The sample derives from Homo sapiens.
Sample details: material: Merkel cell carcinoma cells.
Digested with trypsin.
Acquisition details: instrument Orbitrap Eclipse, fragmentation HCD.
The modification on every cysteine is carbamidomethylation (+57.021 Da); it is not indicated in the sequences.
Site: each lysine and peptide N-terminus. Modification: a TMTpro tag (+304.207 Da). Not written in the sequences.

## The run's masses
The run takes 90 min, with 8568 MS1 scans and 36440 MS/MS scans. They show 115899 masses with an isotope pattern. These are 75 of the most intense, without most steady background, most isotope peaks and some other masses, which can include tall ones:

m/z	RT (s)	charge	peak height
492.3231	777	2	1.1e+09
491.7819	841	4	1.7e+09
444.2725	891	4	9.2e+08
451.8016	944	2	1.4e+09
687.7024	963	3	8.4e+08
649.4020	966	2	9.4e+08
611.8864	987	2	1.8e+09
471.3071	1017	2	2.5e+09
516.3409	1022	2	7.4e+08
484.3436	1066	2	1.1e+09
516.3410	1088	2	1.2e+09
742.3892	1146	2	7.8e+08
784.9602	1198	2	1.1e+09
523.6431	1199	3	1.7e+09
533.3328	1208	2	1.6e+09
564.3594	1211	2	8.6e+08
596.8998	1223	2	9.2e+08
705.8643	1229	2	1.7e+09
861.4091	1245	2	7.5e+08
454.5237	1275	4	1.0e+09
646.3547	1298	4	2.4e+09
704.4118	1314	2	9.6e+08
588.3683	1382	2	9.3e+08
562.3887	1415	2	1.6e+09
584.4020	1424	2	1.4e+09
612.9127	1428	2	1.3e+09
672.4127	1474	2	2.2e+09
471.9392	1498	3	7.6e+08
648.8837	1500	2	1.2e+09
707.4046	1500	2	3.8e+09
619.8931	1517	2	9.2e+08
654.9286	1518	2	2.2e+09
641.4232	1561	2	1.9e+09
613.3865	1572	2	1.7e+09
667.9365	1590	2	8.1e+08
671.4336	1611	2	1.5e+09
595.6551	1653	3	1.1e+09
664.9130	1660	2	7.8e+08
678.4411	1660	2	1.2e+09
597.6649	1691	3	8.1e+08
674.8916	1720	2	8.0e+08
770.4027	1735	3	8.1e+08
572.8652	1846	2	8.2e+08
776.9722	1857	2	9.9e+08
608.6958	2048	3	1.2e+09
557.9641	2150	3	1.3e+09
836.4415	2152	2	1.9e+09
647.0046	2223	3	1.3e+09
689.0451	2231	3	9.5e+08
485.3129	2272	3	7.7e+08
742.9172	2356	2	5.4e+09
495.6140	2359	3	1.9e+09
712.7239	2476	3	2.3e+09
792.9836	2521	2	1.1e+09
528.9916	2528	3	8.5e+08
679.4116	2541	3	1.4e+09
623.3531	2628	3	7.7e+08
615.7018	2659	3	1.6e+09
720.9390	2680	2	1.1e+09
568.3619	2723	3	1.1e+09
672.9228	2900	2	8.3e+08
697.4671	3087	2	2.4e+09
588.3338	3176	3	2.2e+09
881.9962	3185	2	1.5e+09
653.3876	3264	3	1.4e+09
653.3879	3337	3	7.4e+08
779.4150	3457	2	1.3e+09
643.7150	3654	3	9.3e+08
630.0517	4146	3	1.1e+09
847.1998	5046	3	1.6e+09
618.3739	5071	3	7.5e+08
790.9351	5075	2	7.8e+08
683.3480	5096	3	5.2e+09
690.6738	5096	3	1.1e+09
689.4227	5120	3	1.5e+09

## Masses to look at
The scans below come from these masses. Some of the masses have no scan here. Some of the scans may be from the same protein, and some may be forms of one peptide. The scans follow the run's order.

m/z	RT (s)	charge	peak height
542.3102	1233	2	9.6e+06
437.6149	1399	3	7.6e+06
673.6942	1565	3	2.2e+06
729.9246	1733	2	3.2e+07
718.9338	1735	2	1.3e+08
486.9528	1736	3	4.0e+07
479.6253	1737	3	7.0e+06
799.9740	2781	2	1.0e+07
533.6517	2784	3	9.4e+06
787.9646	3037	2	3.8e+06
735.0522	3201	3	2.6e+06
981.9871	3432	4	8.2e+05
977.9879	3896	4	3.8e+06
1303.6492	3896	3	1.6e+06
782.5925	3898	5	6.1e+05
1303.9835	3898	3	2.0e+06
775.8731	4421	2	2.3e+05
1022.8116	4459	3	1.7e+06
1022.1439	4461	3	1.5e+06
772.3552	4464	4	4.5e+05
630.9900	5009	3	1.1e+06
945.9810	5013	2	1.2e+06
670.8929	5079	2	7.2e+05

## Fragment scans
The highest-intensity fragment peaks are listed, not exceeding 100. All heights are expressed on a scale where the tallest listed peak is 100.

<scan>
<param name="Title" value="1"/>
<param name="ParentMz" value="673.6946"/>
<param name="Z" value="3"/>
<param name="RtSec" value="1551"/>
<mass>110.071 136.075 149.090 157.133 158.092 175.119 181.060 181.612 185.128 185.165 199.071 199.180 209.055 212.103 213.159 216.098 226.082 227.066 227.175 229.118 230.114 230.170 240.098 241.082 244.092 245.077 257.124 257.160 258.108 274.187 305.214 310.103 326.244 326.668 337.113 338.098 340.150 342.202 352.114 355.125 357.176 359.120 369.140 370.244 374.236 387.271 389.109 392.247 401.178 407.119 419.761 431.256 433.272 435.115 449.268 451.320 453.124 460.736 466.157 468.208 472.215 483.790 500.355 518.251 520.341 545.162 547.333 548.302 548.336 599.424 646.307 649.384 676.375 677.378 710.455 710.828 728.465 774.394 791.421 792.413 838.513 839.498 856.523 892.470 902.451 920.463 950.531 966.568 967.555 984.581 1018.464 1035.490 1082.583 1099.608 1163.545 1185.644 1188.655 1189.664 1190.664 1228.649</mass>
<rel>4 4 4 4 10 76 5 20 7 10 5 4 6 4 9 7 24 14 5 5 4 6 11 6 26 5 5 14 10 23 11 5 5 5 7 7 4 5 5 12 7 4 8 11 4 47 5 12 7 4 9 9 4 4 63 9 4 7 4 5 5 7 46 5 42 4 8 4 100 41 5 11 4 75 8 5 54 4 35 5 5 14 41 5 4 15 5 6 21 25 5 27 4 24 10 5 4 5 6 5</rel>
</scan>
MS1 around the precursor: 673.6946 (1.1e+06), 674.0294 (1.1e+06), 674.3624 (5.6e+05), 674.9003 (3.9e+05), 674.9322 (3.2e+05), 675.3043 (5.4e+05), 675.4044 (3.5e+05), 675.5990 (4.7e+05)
Candidate: SGVENEDQQEVILVR
Probability correct: 0.99
Also possible: none found
Ions assigned:
548.336 b3
175.119 y1
677.378 b4
449.268 b2
728.465 y6
387.271 y3
500.355 y4
520.341 a3
856.523 y7
599.424 y5
791.421 b5
1035.490 b7
244.092 int. EN
984.581 y8
226.082 int. EN-H2O
1099.608 y9
274.187 y2
967.555 y8-NH3
920.463 b6
257.160 y2-NH3
839.498 y7-NH3
227.066 int. ED-H2O
392.247 b1
649.384 a4
370.244 y3-NH3
305.214 cleaved tag
240.098 int. QE-H2O
185.165 int. VI-CO
158.092 y1-NH3
258.108 int. QE
1163.545 b8
431.256 b2-H2O
213.159 int. VI
419.761 y7-H2O^2
710.455 y6-H2O
216.098 int. EN-CO
357.176 int. QEV
483.790 y8-H2O^2
966.568 y8-H2O
1228.649 y10
342.202 int. EVI
257.124 int. QQ
892.470 a6
326.244 int. VIL
838.513 y7-H2O
227.175 int. IL
245.077 int. ED
229.118 int. VE
1018.464 b7-NH3
1082.583 y9-NH3
774.394 b5-NH3
902.451 b6-H2O
230.114 int. QE-CO
359.120 int. NED
199.180 int. IL-CO

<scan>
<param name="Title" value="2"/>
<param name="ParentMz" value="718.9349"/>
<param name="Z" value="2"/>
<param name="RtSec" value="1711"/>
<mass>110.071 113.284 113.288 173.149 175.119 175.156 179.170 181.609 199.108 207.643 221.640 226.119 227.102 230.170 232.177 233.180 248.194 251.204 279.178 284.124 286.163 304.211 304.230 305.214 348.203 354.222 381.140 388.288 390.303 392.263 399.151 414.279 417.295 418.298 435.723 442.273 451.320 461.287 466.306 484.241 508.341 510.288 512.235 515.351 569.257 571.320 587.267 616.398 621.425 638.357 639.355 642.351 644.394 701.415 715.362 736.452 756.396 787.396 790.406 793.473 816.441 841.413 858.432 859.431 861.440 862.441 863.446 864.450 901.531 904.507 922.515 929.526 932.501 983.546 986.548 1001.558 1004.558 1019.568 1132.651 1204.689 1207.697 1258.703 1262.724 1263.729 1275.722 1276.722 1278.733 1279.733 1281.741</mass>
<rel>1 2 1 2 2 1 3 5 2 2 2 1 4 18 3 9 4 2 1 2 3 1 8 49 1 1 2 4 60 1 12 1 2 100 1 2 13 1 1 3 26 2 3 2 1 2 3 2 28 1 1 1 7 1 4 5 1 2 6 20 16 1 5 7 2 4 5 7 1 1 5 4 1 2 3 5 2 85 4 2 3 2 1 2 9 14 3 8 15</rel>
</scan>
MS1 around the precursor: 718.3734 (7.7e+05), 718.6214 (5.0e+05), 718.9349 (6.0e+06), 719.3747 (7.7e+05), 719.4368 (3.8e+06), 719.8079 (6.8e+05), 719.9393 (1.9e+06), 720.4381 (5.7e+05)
Candidate: LPEGDLGK
Probability correct: 0.99
Also possible: none found
Ions assigned:
418.298 b1
1019.568 y7
390.303 a1
305.214 cleaved tag
621.425 y3
508.341 y2
793.473 y5
816.441 b5
451.320 y1
399.151 int. PEGD
644.394 b3
922.515 y6
1001.558 y7-H2O
736.452 y4
929.526 b6
227.102 int. PE
512.235 int. PEGDL
986.548 b7
510.288 y7^2
199.108 int. PE-CO
284.124 int. PEG
616.398 a3
515.351 b2
904.507 y6-H2O
701.415 b4
901.531 a6
569.257 int. PEGDLG

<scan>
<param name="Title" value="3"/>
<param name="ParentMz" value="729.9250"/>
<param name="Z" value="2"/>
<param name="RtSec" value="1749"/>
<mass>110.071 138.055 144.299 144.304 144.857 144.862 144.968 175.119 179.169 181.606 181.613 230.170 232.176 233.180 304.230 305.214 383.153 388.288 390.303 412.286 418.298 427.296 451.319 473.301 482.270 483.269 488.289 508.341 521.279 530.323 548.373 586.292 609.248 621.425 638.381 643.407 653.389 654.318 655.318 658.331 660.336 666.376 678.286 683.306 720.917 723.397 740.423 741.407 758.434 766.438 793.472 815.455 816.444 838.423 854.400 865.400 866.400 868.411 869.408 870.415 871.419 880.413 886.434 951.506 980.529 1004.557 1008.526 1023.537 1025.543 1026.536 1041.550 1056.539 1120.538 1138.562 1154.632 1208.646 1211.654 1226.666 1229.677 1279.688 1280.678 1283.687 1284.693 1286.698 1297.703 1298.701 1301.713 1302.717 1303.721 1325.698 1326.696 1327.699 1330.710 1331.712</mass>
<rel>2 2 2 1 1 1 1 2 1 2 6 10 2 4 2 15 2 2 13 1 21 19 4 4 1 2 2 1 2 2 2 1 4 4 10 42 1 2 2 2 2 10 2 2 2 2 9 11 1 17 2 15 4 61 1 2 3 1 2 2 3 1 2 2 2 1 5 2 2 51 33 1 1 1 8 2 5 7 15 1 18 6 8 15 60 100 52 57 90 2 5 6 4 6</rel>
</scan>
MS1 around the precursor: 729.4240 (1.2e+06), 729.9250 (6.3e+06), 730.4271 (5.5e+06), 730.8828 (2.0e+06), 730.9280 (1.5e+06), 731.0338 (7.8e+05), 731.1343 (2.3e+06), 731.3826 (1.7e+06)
Compared with scan 2, this peptide measures about 21.98 Da heavier. Recurring here: that scan's b1, y1, y2, y3 and y5. Moved by the same mass: scan 2's b3 to 666.376, b4 to 723.397, b5 to 838.423, b6 to 951.506, b7 to 1008.526.
Candidate: LPEGDLGK + a sodium ion in place of a proton (+21.982 Da) (site open)
Probability correct: 0.90
Also possible: none found
Ions assigned:
838.423 b5
1041.550 y7
418.298 b1
305.214 cleaved tag
390.303 a1
666.376 b3
638.381 a3
1008.526 b7
621.425 y3
451.319 y1
521.279 y7^2
980.529 a7
723.397 b4
720.917 parent-H2O^2
951.506 b6
1023.537 y7-H2O
793.472 y5
508.341 y2

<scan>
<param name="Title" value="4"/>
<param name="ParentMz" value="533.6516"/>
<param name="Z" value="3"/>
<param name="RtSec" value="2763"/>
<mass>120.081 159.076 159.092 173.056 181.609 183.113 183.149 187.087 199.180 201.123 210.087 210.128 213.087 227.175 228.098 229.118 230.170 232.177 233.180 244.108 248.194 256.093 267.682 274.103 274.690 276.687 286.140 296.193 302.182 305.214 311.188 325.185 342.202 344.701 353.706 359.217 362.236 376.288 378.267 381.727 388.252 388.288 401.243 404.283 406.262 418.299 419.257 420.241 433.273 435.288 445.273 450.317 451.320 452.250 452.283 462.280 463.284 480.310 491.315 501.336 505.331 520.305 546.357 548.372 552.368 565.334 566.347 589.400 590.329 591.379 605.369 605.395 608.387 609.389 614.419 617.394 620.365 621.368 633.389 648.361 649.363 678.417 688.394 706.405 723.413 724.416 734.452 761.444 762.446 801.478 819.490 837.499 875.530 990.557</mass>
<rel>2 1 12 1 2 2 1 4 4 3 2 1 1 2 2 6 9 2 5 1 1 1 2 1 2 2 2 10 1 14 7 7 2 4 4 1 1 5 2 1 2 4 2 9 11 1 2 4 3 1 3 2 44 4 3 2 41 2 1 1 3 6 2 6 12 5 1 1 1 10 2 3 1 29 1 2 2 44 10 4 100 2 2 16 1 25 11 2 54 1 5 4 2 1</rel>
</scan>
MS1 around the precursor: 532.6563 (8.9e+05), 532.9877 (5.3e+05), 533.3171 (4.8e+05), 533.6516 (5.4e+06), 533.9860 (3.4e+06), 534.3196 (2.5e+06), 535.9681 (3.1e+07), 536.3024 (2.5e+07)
Candidate: TGWLLDGTK
Probability correct: 0.99
Also possible: none found
Ions assigned:
649.363 b3
762.446 b4
621.368 a3
451.320 y1
463.284 b2
609.389 y3
724.416 y4
706.405 y4-H2O
305.214 cleaved tag
159.092 imm. W
552.368 y2
406.262 b1
734.452 a4
296.193 y3-H2O^2
591.379 y3-H2O
229.118 int. LD
819.490 y5-H2O
353.706 y4-H2O^2
199.180 int. LL-CO
837.499 y5
445.273 b2-H2O
201.123 int. LD-CO
267.682 y2-H2O^2
276.687 y2^2
875.530 b5
342.202 int. LLD
419.257 y5^2
227.175 int. LL
286.140 int. LDG
378.267 a1
159.076 int. GT
244.108 int. GW
990.557 b6
256.093 int. DGT-H2O
435.288 a2
274.103 int. DGT
173.056 int. DG

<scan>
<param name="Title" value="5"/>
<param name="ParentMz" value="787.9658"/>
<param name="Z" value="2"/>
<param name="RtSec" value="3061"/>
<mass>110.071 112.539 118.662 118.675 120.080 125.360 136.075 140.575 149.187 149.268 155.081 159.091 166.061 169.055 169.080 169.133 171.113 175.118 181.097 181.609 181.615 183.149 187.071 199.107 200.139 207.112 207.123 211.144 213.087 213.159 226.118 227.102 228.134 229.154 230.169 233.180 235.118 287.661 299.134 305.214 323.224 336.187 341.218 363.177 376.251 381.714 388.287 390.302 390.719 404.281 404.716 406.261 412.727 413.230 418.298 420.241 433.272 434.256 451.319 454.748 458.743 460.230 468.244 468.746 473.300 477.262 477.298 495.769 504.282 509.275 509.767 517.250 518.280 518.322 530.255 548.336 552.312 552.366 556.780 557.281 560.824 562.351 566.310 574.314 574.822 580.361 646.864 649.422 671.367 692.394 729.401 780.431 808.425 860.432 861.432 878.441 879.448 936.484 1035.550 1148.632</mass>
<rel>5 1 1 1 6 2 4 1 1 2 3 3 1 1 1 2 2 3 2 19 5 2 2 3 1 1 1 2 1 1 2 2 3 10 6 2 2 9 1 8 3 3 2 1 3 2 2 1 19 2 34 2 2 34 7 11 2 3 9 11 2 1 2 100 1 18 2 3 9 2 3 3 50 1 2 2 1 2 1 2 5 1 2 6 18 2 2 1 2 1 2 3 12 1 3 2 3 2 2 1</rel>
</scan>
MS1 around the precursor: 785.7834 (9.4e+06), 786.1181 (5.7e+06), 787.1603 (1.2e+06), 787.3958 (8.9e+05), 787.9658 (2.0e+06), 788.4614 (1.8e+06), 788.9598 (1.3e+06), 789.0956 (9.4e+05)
Candidate: DGPPHQVLVVPL
Probability correct: 0.99
Also possible: none found
Ions assigned:
468.746 b6^2
518.280 b7^2
477.262 b2
574.822 b8^2
808.425 b5
420.241 b1
229.154 y2
305.214 cleaved tag
574.314 b3
110.071 imm. H
509.767 b7-NH3^2
780.431 a5
155.081 int. GP
228.134 int. QV
1035.550 b7
509.275 b7-H2O^2
671.367 b4
211.144 y2-H2O
936.484 b6
566.310 b8-NH3^2
341.218 int. QVL
235.118 int. PH
460.230 b6-NH3^2
207.123 int. PH-CO
1148.632 b8
213.159 int. VL
363.177 int. PHQ
200.139 int. QV-CO

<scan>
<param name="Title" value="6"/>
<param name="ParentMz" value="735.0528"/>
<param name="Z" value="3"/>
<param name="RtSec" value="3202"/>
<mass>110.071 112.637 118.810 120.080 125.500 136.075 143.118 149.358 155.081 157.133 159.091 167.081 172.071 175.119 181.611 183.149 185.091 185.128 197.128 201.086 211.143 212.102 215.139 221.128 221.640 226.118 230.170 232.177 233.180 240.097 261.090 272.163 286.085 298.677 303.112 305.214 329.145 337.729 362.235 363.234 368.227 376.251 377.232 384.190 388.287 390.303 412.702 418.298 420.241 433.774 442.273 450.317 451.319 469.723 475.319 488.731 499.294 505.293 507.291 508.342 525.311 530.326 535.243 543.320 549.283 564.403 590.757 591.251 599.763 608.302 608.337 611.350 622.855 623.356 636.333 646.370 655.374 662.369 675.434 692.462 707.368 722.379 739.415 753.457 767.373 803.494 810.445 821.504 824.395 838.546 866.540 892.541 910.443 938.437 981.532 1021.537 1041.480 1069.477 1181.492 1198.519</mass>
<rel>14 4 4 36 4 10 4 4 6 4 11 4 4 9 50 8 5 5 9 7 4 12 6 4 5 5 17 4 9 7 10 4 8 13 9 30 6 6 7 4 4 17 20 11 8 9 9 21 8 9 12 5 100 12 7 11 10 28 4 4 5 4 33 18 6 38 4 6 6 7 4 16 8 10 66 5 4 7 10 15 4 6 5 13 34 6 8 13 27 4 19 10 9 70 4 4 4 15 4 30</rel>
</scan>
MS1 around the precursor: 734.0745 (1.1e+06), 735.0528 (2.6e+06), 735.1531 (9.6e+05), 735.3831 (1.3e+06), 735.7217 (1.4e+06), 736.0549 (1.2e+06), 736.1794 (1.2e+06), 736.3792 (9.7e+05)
Candidate: AEMMGNMELAEQLK
Probability correct: 0.99
Also possible: none found
Ions assigned:
451.319 y1
938.437 b6
636.333 b3
564.403 y2
767.373 b4
305.214 cleaved tag
1198.519 b8
505.293 b2
824.395 b5
376.251 b1
1069.477 b7
692.462 y3
821.504 y4
892.541 y5
675.434 y3-NH3
910.443 a6
303.112 int. MGN
803.494 y4-H2O
329.145 int. AEQ
1181.492 b8-NH3
1041.480 a7
608.337 a3

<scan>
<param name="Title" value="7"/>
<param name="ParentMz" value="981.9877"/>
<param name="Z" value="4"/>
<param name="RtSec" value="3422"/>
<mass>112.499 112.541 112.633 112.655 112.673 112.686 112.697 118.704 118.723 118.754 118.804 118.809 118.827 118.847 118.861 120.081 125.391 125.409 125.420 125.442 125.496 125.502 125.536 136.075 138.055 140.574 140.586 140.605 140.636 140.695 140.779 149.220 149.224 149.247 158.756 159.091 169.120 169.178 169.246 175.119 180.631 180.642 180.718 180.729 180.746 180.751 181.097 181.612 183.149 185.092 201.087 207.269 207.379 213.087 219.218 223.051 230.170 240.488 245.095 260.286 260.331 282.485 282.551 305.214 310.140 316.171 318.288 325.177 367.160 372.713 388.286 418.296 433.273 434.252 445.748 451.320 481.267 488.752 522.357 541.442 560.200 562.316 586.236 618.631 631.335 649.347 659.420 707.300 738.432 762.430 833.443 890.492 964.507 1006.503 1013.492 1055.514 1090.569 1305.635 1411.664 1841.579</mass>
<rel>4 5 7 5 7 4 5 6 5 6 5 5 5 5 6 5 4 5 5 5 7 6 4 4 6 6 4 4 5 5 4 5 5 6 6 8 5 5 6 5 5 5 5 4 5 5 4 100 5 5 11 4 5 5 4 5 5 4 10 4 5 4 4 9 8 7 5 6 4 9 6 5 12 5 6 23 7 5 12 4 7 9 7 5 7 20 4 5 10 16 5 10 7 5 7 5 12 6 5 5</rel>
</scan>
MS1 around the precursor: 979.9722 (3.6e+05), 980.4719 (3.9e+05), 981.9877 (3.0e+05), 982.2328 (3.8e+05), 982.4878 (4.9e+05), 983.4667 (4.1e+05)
Candidate: QESLQAEVIPDPM(+15.99)EGEQTWPTEEELSEAK
Probability correct: 0.90
Also possible: none found
Ions assigned:
451.320 y1
649.347 b3
762.430 b4
433.273 b1
522.357 y2
1090.569 b7
890.492 b5
738.432 y4
562.316 b2
305.214 cleaved tag
159.091 imm. W
631.335 b3-H2O

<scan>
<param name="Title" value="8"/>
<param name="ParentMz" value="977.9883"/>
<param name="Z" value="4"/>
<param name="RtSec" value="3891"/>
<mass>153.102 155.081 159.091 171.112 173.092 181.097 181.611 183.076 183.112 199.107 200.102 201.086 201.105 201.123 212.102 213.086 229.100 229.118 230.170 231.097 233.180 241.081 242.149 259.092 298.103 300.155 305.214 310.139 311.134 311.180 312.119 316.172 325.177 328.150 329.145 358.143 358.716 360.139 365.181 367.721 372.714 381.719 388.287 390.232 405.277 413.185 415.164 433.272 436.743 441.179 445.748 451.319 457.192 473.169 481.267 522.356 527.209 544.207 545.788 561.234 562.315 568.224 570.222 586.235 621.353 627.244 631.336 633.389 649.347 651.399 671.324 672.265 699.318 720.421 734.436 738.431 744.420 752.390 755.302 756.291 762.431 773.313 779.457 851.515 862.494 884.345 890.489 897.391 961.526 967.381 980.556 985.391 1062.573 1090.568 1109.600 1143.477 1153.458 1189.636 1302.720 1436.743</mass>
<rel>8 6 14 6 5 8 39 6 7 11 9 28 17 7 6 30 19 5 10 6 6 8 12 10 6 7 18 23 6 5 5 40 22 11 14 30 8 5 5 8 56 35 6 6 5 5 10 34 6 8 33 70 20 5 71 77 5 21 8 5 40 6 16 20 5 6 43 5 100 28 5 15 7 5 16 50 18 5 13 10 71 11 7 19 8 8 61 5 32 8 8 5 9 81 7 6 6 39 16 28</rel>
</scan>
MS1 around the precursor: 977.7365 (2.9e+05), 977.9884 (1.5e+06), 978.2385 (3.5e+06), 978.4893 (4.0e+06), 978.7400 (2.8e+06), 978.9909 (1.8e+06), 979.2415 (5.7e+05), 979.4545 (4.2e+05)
Compared with scan 7, this peptide measures about 16.00 Da lighter. Recurring here: that scan's b2, b3, b4, b5, b7, y1, y2 and y4.
Candidate: QESLQAEVIPDPMEGEQTWPTEEELSEAK
Probability correct: 0.99
Also possible: none found
Ions assigned:
649.347 b3
1090.568 b7
522.356 y2
762.431 b4
451.319 y1
890.489 b5
738.431 y4
631.336 b3-H2O
562.315 b2
1189.636 b8
433.272 b1
961.526 b6
358.143 int. PME
213.086 int. PD
1436.743 y10
651.399 y3
201.086 int. AE
310.139 int. PDP
544.207 int. PMEGE
457.192 int. PTEE
586.235 int. PTEEE
851.515 y5
229.100 int. PM
744.420 b4-H2O
305.214 cleaved tag
201.105 int. PM-CO
734.436 a4
1302.720 b9
570.222 int. PDPME
672.265 int. PMEGEQ
159.091 imm. W
329.145 int. QAE
242.149 int. LQ
328.150 int. PTE
199.107 int. PT
415.164 int. PMEG
259.092 int. EE
200.102 int. QA
1062.573 a7
181.097 int. PT-H2O
862.494 a5
980.556 y6
441.179 int. PDPM
241.081 int. EE-H2O
699.318 int. PTEEEL
201.123 int. SL
300.155 int. AEV
183.112 int. SL-H2O
1109.600 y7
231.097 int. TE
183.076 int. AE-H2O
171.112 int. PT-CO
311.134 int. QAE-H2O
627.244 int. PDPMEG
720.421 y4-H2O
229.118 int. EV
405.277 a1
173.092 int. AE-CO
621.353 a3
360.139 int. TEE
473.169 int. DPME
633.389 y3-H2O

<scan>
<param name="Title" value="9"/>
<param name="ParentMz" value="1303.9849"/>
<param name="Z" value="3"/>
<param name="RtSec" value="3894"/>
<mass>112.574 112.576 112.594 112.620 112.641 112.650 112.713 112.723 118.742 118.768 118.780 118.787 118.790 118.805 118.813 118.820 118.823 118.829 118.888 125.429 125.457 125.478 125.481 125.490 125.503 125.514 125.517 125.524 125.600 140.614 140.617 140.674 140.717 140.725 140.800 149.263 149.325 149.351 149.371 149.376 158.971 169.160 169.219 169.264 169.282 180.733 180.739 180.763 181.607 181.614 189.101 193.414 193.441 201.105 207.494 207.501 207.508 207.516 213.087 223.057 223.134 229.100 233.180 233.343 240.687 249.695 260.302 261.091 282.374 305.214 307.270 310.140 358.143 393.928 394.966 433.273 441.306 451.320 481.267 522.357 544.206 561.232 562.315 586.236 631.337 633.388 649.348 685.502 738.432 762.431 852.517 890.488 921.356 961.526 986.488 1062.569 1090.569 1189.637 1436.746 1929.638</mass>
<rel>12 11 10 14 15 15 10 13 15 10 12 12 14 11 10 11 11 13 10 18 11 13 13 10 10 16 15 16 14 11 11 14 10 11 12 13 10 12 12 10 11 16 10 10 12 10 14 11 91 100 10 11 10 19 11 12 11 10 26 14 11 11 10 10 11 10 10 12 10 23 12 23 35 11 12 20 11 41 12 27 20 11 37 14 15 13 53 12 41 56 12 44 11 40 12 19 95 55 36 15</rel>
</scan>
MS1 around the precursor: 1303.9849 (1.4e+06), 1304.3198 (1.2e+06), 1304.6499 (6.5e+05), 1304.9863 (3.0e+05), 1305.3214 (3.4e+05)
Candidate: QESLQAEVIPDPMEGEQTWPTEEELSEAK isolated at M+1
Probability correct: 0.90
Also possible: none found
Ions assigned:
1090.569 b7
762.431 b4
1189.637 b8
649.348 b3
890.488 b5
451.320 y1
738.432 y4
961.526 b6
562.315 b2
1436.746 y10
358.143 int. PME
522.357 y2
305.214 cleaved tag
310.140 int. PDP
544.206 int. PMEGE
433.273 b1
1062.569 a7
631.337 b3-H2O
586.236 int. PTEEE
633.388 y3-H2O

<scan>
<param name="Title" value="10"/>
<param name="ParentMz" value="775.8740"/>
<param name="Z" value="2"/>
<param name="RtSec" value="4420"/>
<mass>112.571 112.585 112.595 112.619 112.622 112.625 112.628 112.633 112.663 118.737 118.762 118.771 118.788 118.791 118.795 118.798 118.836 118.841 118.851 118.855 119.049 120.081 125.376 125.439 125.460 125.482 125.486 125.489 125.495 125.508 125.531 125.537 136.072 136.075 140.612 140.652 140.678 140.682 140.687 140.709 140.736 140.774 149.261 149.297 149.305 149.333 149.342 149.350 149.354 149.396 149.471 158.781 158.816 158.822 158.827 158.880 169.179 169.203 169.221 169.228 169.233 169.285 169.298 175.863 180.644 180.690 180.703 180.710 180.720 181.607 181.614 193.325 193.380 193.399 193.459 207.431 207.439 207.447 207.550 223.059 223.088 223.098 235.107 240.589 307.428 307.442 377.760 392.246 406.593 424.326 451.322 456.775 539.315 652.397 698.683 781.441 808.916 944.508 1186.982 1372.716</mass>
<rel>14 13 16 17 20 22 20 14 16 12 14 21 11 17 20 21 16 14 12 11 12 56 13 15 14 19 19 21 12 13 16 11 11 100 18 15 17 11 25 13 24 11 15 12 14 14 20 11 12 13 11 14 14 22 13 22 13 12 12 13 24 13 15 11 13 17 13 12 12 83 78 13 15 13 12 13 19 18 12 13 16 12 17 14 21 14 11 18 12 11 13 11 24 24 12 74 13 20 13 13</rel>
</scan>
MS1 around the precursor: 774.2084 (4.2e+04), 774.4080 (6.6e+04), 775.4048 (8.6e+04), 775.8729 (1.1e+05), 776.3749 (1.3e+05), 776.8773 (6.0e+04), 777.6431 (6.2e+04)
Candidate: SFLEYYDFY
Probability correct: 0.40
Also possible: something else (0.60)
Ions assigned:
136.075 imm. Y
781.441 b4
120.081 imm. F
652.397 b3
539.315 b2
944.508 b5
392.246 b1

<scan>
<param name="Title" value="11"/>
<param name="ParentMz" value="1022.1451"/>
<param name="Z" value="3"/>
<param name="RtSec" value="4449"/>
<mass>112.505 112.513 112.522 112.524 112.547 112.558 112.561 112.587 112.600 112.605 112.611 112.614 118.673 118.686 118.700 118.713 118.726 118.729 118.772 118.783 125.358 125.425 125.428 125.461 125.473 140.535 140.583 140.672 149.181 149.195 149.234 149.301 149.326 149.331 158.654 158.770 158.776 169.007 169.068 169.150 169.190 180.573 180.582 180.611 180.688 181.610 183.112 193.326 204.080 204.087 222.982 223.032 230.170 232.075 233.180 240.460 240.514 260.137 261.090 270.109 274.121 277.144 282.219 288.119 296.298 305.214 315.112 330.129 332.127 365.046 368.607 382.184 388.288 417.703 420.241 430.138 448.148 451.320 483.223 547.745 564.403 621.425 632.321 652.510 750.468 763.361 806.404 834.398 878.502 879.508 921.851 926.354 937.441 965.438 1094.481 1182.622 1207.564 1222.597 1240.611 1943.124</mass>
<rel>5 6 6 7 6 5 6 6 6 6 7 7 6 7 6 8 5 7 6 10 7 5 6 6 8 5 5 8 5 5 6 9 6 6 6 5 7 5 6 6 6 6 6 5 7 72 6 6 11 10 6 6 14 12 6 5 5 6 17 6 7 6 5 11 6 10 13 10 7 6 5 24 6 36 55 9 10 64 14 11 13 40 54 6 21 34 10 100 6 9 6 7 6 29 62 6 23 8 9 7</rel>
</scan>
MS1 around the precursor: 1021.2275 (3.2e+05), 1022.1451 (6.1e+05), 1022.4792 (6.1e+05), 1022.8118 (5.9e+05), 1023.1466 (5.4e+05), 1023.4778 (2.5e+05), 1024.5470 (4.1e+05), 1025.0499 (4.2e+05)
Candidate: DPDMAMEICATDAVDDMEEGLK
Probability correct: 0.99
Also possible: none found
Ions assigned:
834.398 b5
451.320 y1
1094.481 b7
420.241 b1
632.321 b3
621.425 y3
763.361 b4
965.438 b6
1207.564 b8
750.468 y4
261.090 int. ME
564.403 y2
232.075 int. CA
288.119 int. ATD
204.080 int. CA-CO
806.404 a5
305.214 cleaved tag
448.148 int. CATD
330.129 int. VDD
1240.611 y8
879.508 y5
1222.597 y8-H2O
274.121 int. IC
332.127 int. AME
937.441 a6
270.109 int. ATD-H2O

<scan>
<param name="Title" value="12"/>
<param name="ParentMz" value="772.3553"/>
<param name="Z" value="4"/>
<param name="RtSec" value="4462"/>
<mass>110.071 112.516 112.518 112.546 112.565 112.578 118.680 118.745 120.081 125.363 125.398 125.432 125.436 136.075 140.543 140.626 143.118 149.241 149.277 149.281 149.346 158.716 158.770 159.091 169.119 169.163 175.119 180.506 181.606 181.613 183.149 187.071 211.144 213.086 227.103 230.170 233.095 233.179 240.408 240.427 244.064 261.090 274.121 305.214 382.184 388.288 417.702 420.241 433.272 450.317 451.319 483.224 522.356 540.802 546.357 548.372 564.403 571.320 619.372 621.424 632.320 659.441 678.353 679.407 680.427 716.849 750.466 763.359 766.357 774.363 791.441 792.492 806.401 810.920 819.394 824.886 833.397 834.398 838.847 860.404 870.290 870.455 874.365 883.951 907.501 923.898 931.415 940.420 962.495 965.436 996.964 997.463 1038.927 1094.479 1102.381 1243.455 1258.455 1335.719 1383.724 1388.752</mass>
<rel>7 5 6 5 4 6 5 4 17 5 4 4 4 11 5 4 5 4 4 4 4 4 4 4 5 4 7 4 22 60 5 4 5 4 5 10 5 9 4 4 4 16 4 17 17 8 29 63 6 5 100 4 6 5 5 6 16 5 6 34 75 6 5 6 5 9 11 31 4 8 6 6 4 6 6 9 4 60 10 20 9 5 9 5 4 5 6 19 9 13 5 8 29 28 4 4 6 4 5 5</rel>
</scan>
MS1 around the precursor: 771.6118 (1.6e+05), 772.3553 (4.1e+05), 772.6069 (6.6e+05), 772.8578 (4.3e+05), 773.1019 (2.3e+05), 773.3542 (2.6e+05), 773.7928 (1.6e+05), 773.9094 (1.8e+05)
Relative to scan 11, this peptide measures about 21.98 Da heavier. Recurring here: scan 11's b4, b5, b6, b7, y1, y2, y3 and y4.
Candidate: DPDMAMEICATDAVDDMEEGLK with a sodium ion in place of a proton (+21.982 Da) (unlocalised)
Probability correct: 0.90
Also possible: none found
Ions assigned:
451.319 y1
632.320 b3
420.241 b1
834.398 b5
621.424 y3
763.359 b4
1094.479 b7
860.404 y13^2
940.420 y14^2
305.214 cleaved tag
564.403 y2
261.090 int. ME
965.436 b6
750.466 y4
824.886 y12^2
997.463 y15^2 13C
774.363 y11^2
931.415 y14-H2O^2
996.964 y15^2
233.095 int. ME-CO
274.121 int. IC
806.401 a5
213.086 int. PD
187.071 int. EG

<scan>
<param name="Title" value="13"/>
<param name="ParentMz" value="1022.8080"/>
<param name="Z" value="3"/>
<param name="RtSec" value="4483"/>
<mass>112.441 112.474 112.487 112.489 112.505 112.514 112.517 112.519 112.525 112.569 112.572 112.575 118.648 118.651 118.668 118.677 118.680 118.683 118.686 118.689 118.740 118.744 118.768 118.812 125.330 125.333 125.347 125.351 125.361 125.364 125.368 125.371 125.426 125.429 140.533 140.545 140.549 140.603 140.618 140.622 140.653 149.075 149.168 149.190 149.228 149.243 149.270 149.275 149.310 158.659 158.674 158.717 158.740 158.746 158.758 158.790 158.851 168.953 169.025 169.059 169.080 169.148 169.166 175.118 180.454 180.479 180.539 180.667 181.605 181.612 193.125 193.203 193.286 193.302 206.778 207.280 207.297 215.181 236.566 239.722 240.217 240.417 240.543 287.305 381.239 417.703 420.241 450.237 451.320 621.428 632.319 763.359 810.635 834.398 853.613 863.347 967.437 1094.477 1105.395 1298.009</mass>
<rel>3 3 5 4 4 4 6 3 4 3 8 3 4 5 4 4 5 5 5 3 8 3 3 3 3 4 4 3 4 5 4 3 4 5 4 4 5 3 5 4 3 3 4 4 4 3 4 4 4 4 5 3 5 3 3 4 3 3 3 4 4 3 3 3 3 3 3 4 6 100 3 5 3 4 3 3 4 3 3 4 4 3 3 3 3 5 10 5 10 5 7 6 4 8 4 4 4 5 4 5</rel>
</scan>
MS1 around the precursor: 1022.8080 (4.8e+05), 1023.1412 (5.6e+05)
Candidate: DPDMAMEICATDAVDDMEEGLK isolated at M+2
Probability correct: 0.70
Also possible: something else (0.30)
Ions assigned:
420.241 b1
451.320 y1
834.398 b5
632.319 b3
763.359 b4
1094.477 b7
621.428 y3

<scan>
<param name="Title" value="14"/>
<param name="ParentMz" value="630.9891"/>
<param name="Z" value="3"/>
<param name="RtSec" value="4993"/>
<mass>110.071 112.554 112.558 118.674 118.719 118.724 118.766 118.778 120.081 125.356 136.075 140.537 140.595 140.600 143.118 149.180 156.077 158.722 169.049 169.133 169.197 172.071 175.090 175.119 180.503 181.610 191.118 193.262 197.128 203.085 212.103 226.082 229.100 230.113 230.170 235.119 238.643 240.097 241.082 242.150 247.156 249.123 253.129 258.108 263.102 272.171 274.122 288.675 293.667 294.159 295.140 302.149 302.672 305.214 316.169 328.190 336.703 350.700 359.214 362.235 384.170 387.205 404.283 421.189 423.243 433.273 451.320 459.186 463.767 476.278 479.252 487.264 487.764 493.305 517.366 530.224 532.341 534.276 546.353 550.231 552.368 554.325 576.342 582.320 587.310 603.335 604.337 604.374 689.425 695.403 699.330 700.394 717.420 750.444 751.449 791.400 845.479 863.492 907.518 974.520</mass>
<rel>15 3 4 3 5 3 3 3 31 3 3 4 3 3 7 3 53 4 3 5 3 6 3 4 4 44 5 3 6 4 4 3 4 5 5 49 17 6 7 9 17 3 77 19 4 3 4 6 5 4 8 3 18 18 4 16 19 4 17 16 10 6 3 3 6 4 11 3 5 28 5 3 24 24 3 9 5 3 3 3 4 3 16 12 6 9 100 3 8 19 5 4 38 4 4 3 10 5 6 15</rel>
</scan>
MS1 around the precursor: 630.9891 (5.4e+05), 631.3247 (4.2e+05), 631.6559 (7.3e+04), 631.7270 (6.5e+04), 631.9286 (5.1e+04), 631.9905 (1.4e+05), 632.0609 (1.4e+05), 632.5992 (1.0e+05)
Candidate: GNQLQEFAAMLMPH
Probability correct: 0.99
Also possible: none found
Ions assigned:
604.337 b3
253.129 y2
156.077 y1
235.119 y2-H2O
717.420 b4
120.081 imm. F
476.278 b2
258.108 int. QE
305.214 cleaved tag
576.342 a3
362.235 b1
974.520 b6
110.071 imm. H
845.479 b5
384.170 y3
242.150 int. QL
689.425 a4
587.310 b3-NH3
240.097 int. QE-H2O
387.205 int. AAML
699.330 y6
230.113 int. QE-CO
700.394 b4-NH3
316.169 int. AML
203.085 int. AM
274.122 int. AAM
229.100 int. MP
175.090 int. AM-CO
421.189 int. FAAM

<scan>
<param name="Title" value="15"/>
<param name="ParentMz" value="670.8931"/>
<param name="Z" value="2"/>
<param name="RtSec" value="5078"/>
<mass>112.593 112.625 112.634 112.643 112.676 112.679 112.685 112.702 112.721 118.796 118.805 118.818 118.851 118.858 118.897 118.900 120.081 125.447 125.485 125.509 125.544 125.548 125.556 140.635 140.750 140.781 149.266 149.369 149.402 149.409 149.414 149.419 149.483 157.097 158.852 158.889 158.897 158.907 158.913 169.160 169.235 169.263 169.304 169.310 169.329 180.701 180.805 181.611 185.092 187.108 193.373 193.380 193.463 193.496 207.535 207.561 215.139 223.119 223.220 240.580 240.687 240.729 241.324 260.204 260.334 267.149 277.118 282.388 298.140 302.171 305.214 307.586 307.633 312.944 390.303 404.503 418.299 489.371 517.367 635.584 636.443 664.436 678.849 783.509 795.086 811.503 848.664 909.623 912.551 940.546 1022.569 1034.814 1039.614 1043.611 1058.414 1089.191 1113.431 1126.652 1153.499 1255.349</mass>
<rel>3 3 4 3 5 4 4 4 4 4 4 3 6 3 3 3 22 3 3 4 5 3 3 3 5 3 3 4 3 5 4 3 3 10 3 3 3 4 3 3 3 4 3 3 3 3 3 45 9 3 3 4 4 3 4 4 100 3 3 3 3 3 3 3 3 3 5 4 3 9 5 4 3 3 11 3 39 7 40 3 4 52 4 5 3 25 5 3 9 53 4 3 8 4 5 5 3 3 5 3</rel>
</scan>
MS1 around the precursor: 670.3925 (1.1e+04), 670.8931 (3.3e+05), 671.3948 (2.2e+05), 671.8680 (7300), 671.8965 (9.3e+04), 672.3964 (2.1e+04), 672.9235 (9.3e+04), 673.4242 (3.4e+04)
Candidate: LVFFEVSPV
Probability correct: 0.99
Also possible: none found
Ions assigned:
215.139 y2
940.546 b5
664.436 b3
517.367 b2
418.299 b1
811.503 b4
120.081 imm. F
390.303 a1
157.097 int. SP-CO
302.171 y3
912.551 a5
185.092 int. SP
1039.614 b6
489.371 a2
305.214 cleaved tag
277.118 int. FE
783.509 a4
636.443 a3
1126.652 b7
187.108 int. VS

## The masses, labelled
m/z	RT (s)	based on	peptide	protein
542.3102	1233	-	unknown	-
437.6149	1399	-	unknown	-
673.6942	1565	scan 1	SGVENEDQQEVILVR	CWF19L2
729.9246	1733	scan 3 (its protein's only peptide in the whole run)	LPEGDLGK with a sodium ion in place of a proton (+21.982 Da); the site is not settled	EIF5A (or a close relative) (rests on one peptide)
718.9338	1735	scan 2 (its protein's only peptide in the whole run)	LPEGDLGK	EIF5A (or a close relative) (rests on one peptide)
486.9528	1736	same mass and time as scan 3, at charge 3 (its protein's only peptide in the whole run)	LPEGDLGK with a sodium ion in place of a proton (+21.982 Da); the site is not settled	EIF5A (or a close relative) (rests on one peptide)
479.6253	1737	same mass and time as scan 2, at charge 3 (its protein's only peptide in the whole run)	LPEGDLGK	EIF5A (or a close relative) (rests on one peptide)
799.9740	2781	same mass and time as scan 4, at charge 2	TGWLLDGTK	FKBP4
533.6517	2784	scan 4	TGWLLDGTK	FKBP4
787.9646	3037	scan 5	DGPPHQVLVVPL	TSR1
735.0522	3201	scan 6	AEMMGNMELAEQLK	CWF19L2
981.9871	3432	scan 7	QESLQAEVIPDPM(+15.99)EGEQTWPTEEELSEAK	TSR1
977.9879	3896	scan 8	QESLQAEVIPDPMEGEQTWPTEEELSEAK	TSR1
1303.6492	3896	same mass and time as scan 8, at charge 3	QESLQAEVIPDPMEGEQTWPTEEELSEAK	TSR1
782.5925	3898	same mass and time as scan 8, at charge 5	QESLQAEVIPDPMEGEQTWPTEEELSEAK	TSR1
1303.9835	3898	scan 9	QESLQAEVIPDPMEGEQTWPTEEELSEAK isolated at M+1	TSR1
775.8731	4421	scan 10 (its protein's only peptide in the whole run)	SFLEYYDFY (only a guess)	UBE2Z, if the peptide is right (rests on one peptide)
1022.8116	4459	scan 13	DPDMAMEICATDAVDDMEEGLK isolated at M+2 (uncertain)	TSR1, if the peptide is right
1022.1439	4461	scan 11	DPDMAMEICATDAVDDMEEGLK	TSR1
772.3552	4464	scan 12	DPDMAMEICATDAVDDMEEGLK plus a sodium ion in place of a proton (+21.982 Da), site not determined	TSR1
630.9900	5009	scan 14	GNQLQEFAAMLMPH	COPS4
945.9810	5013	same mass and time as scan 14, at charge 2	GNQLQEFAAMLMPH	COPS4
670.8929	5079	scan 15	LVFFEVSPV	OGFOD1

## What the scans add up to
- Scans 1 and 6: 2 peptides of CWF19-like protein 2 (CWF19L2, Q2TBE0). These scans cover residues 503-516 and 536-550 of its 894 residues.
- Scans 5, 7, 8, 9, 11 and 12: 3 peptides of Pre-rRNA-processing protein TSR1 homolog (TSR1, Q2NL82). These scans cover residues 79-90, 321-342 and 352-380 of its 804 residues. Scan 13 may belong here too.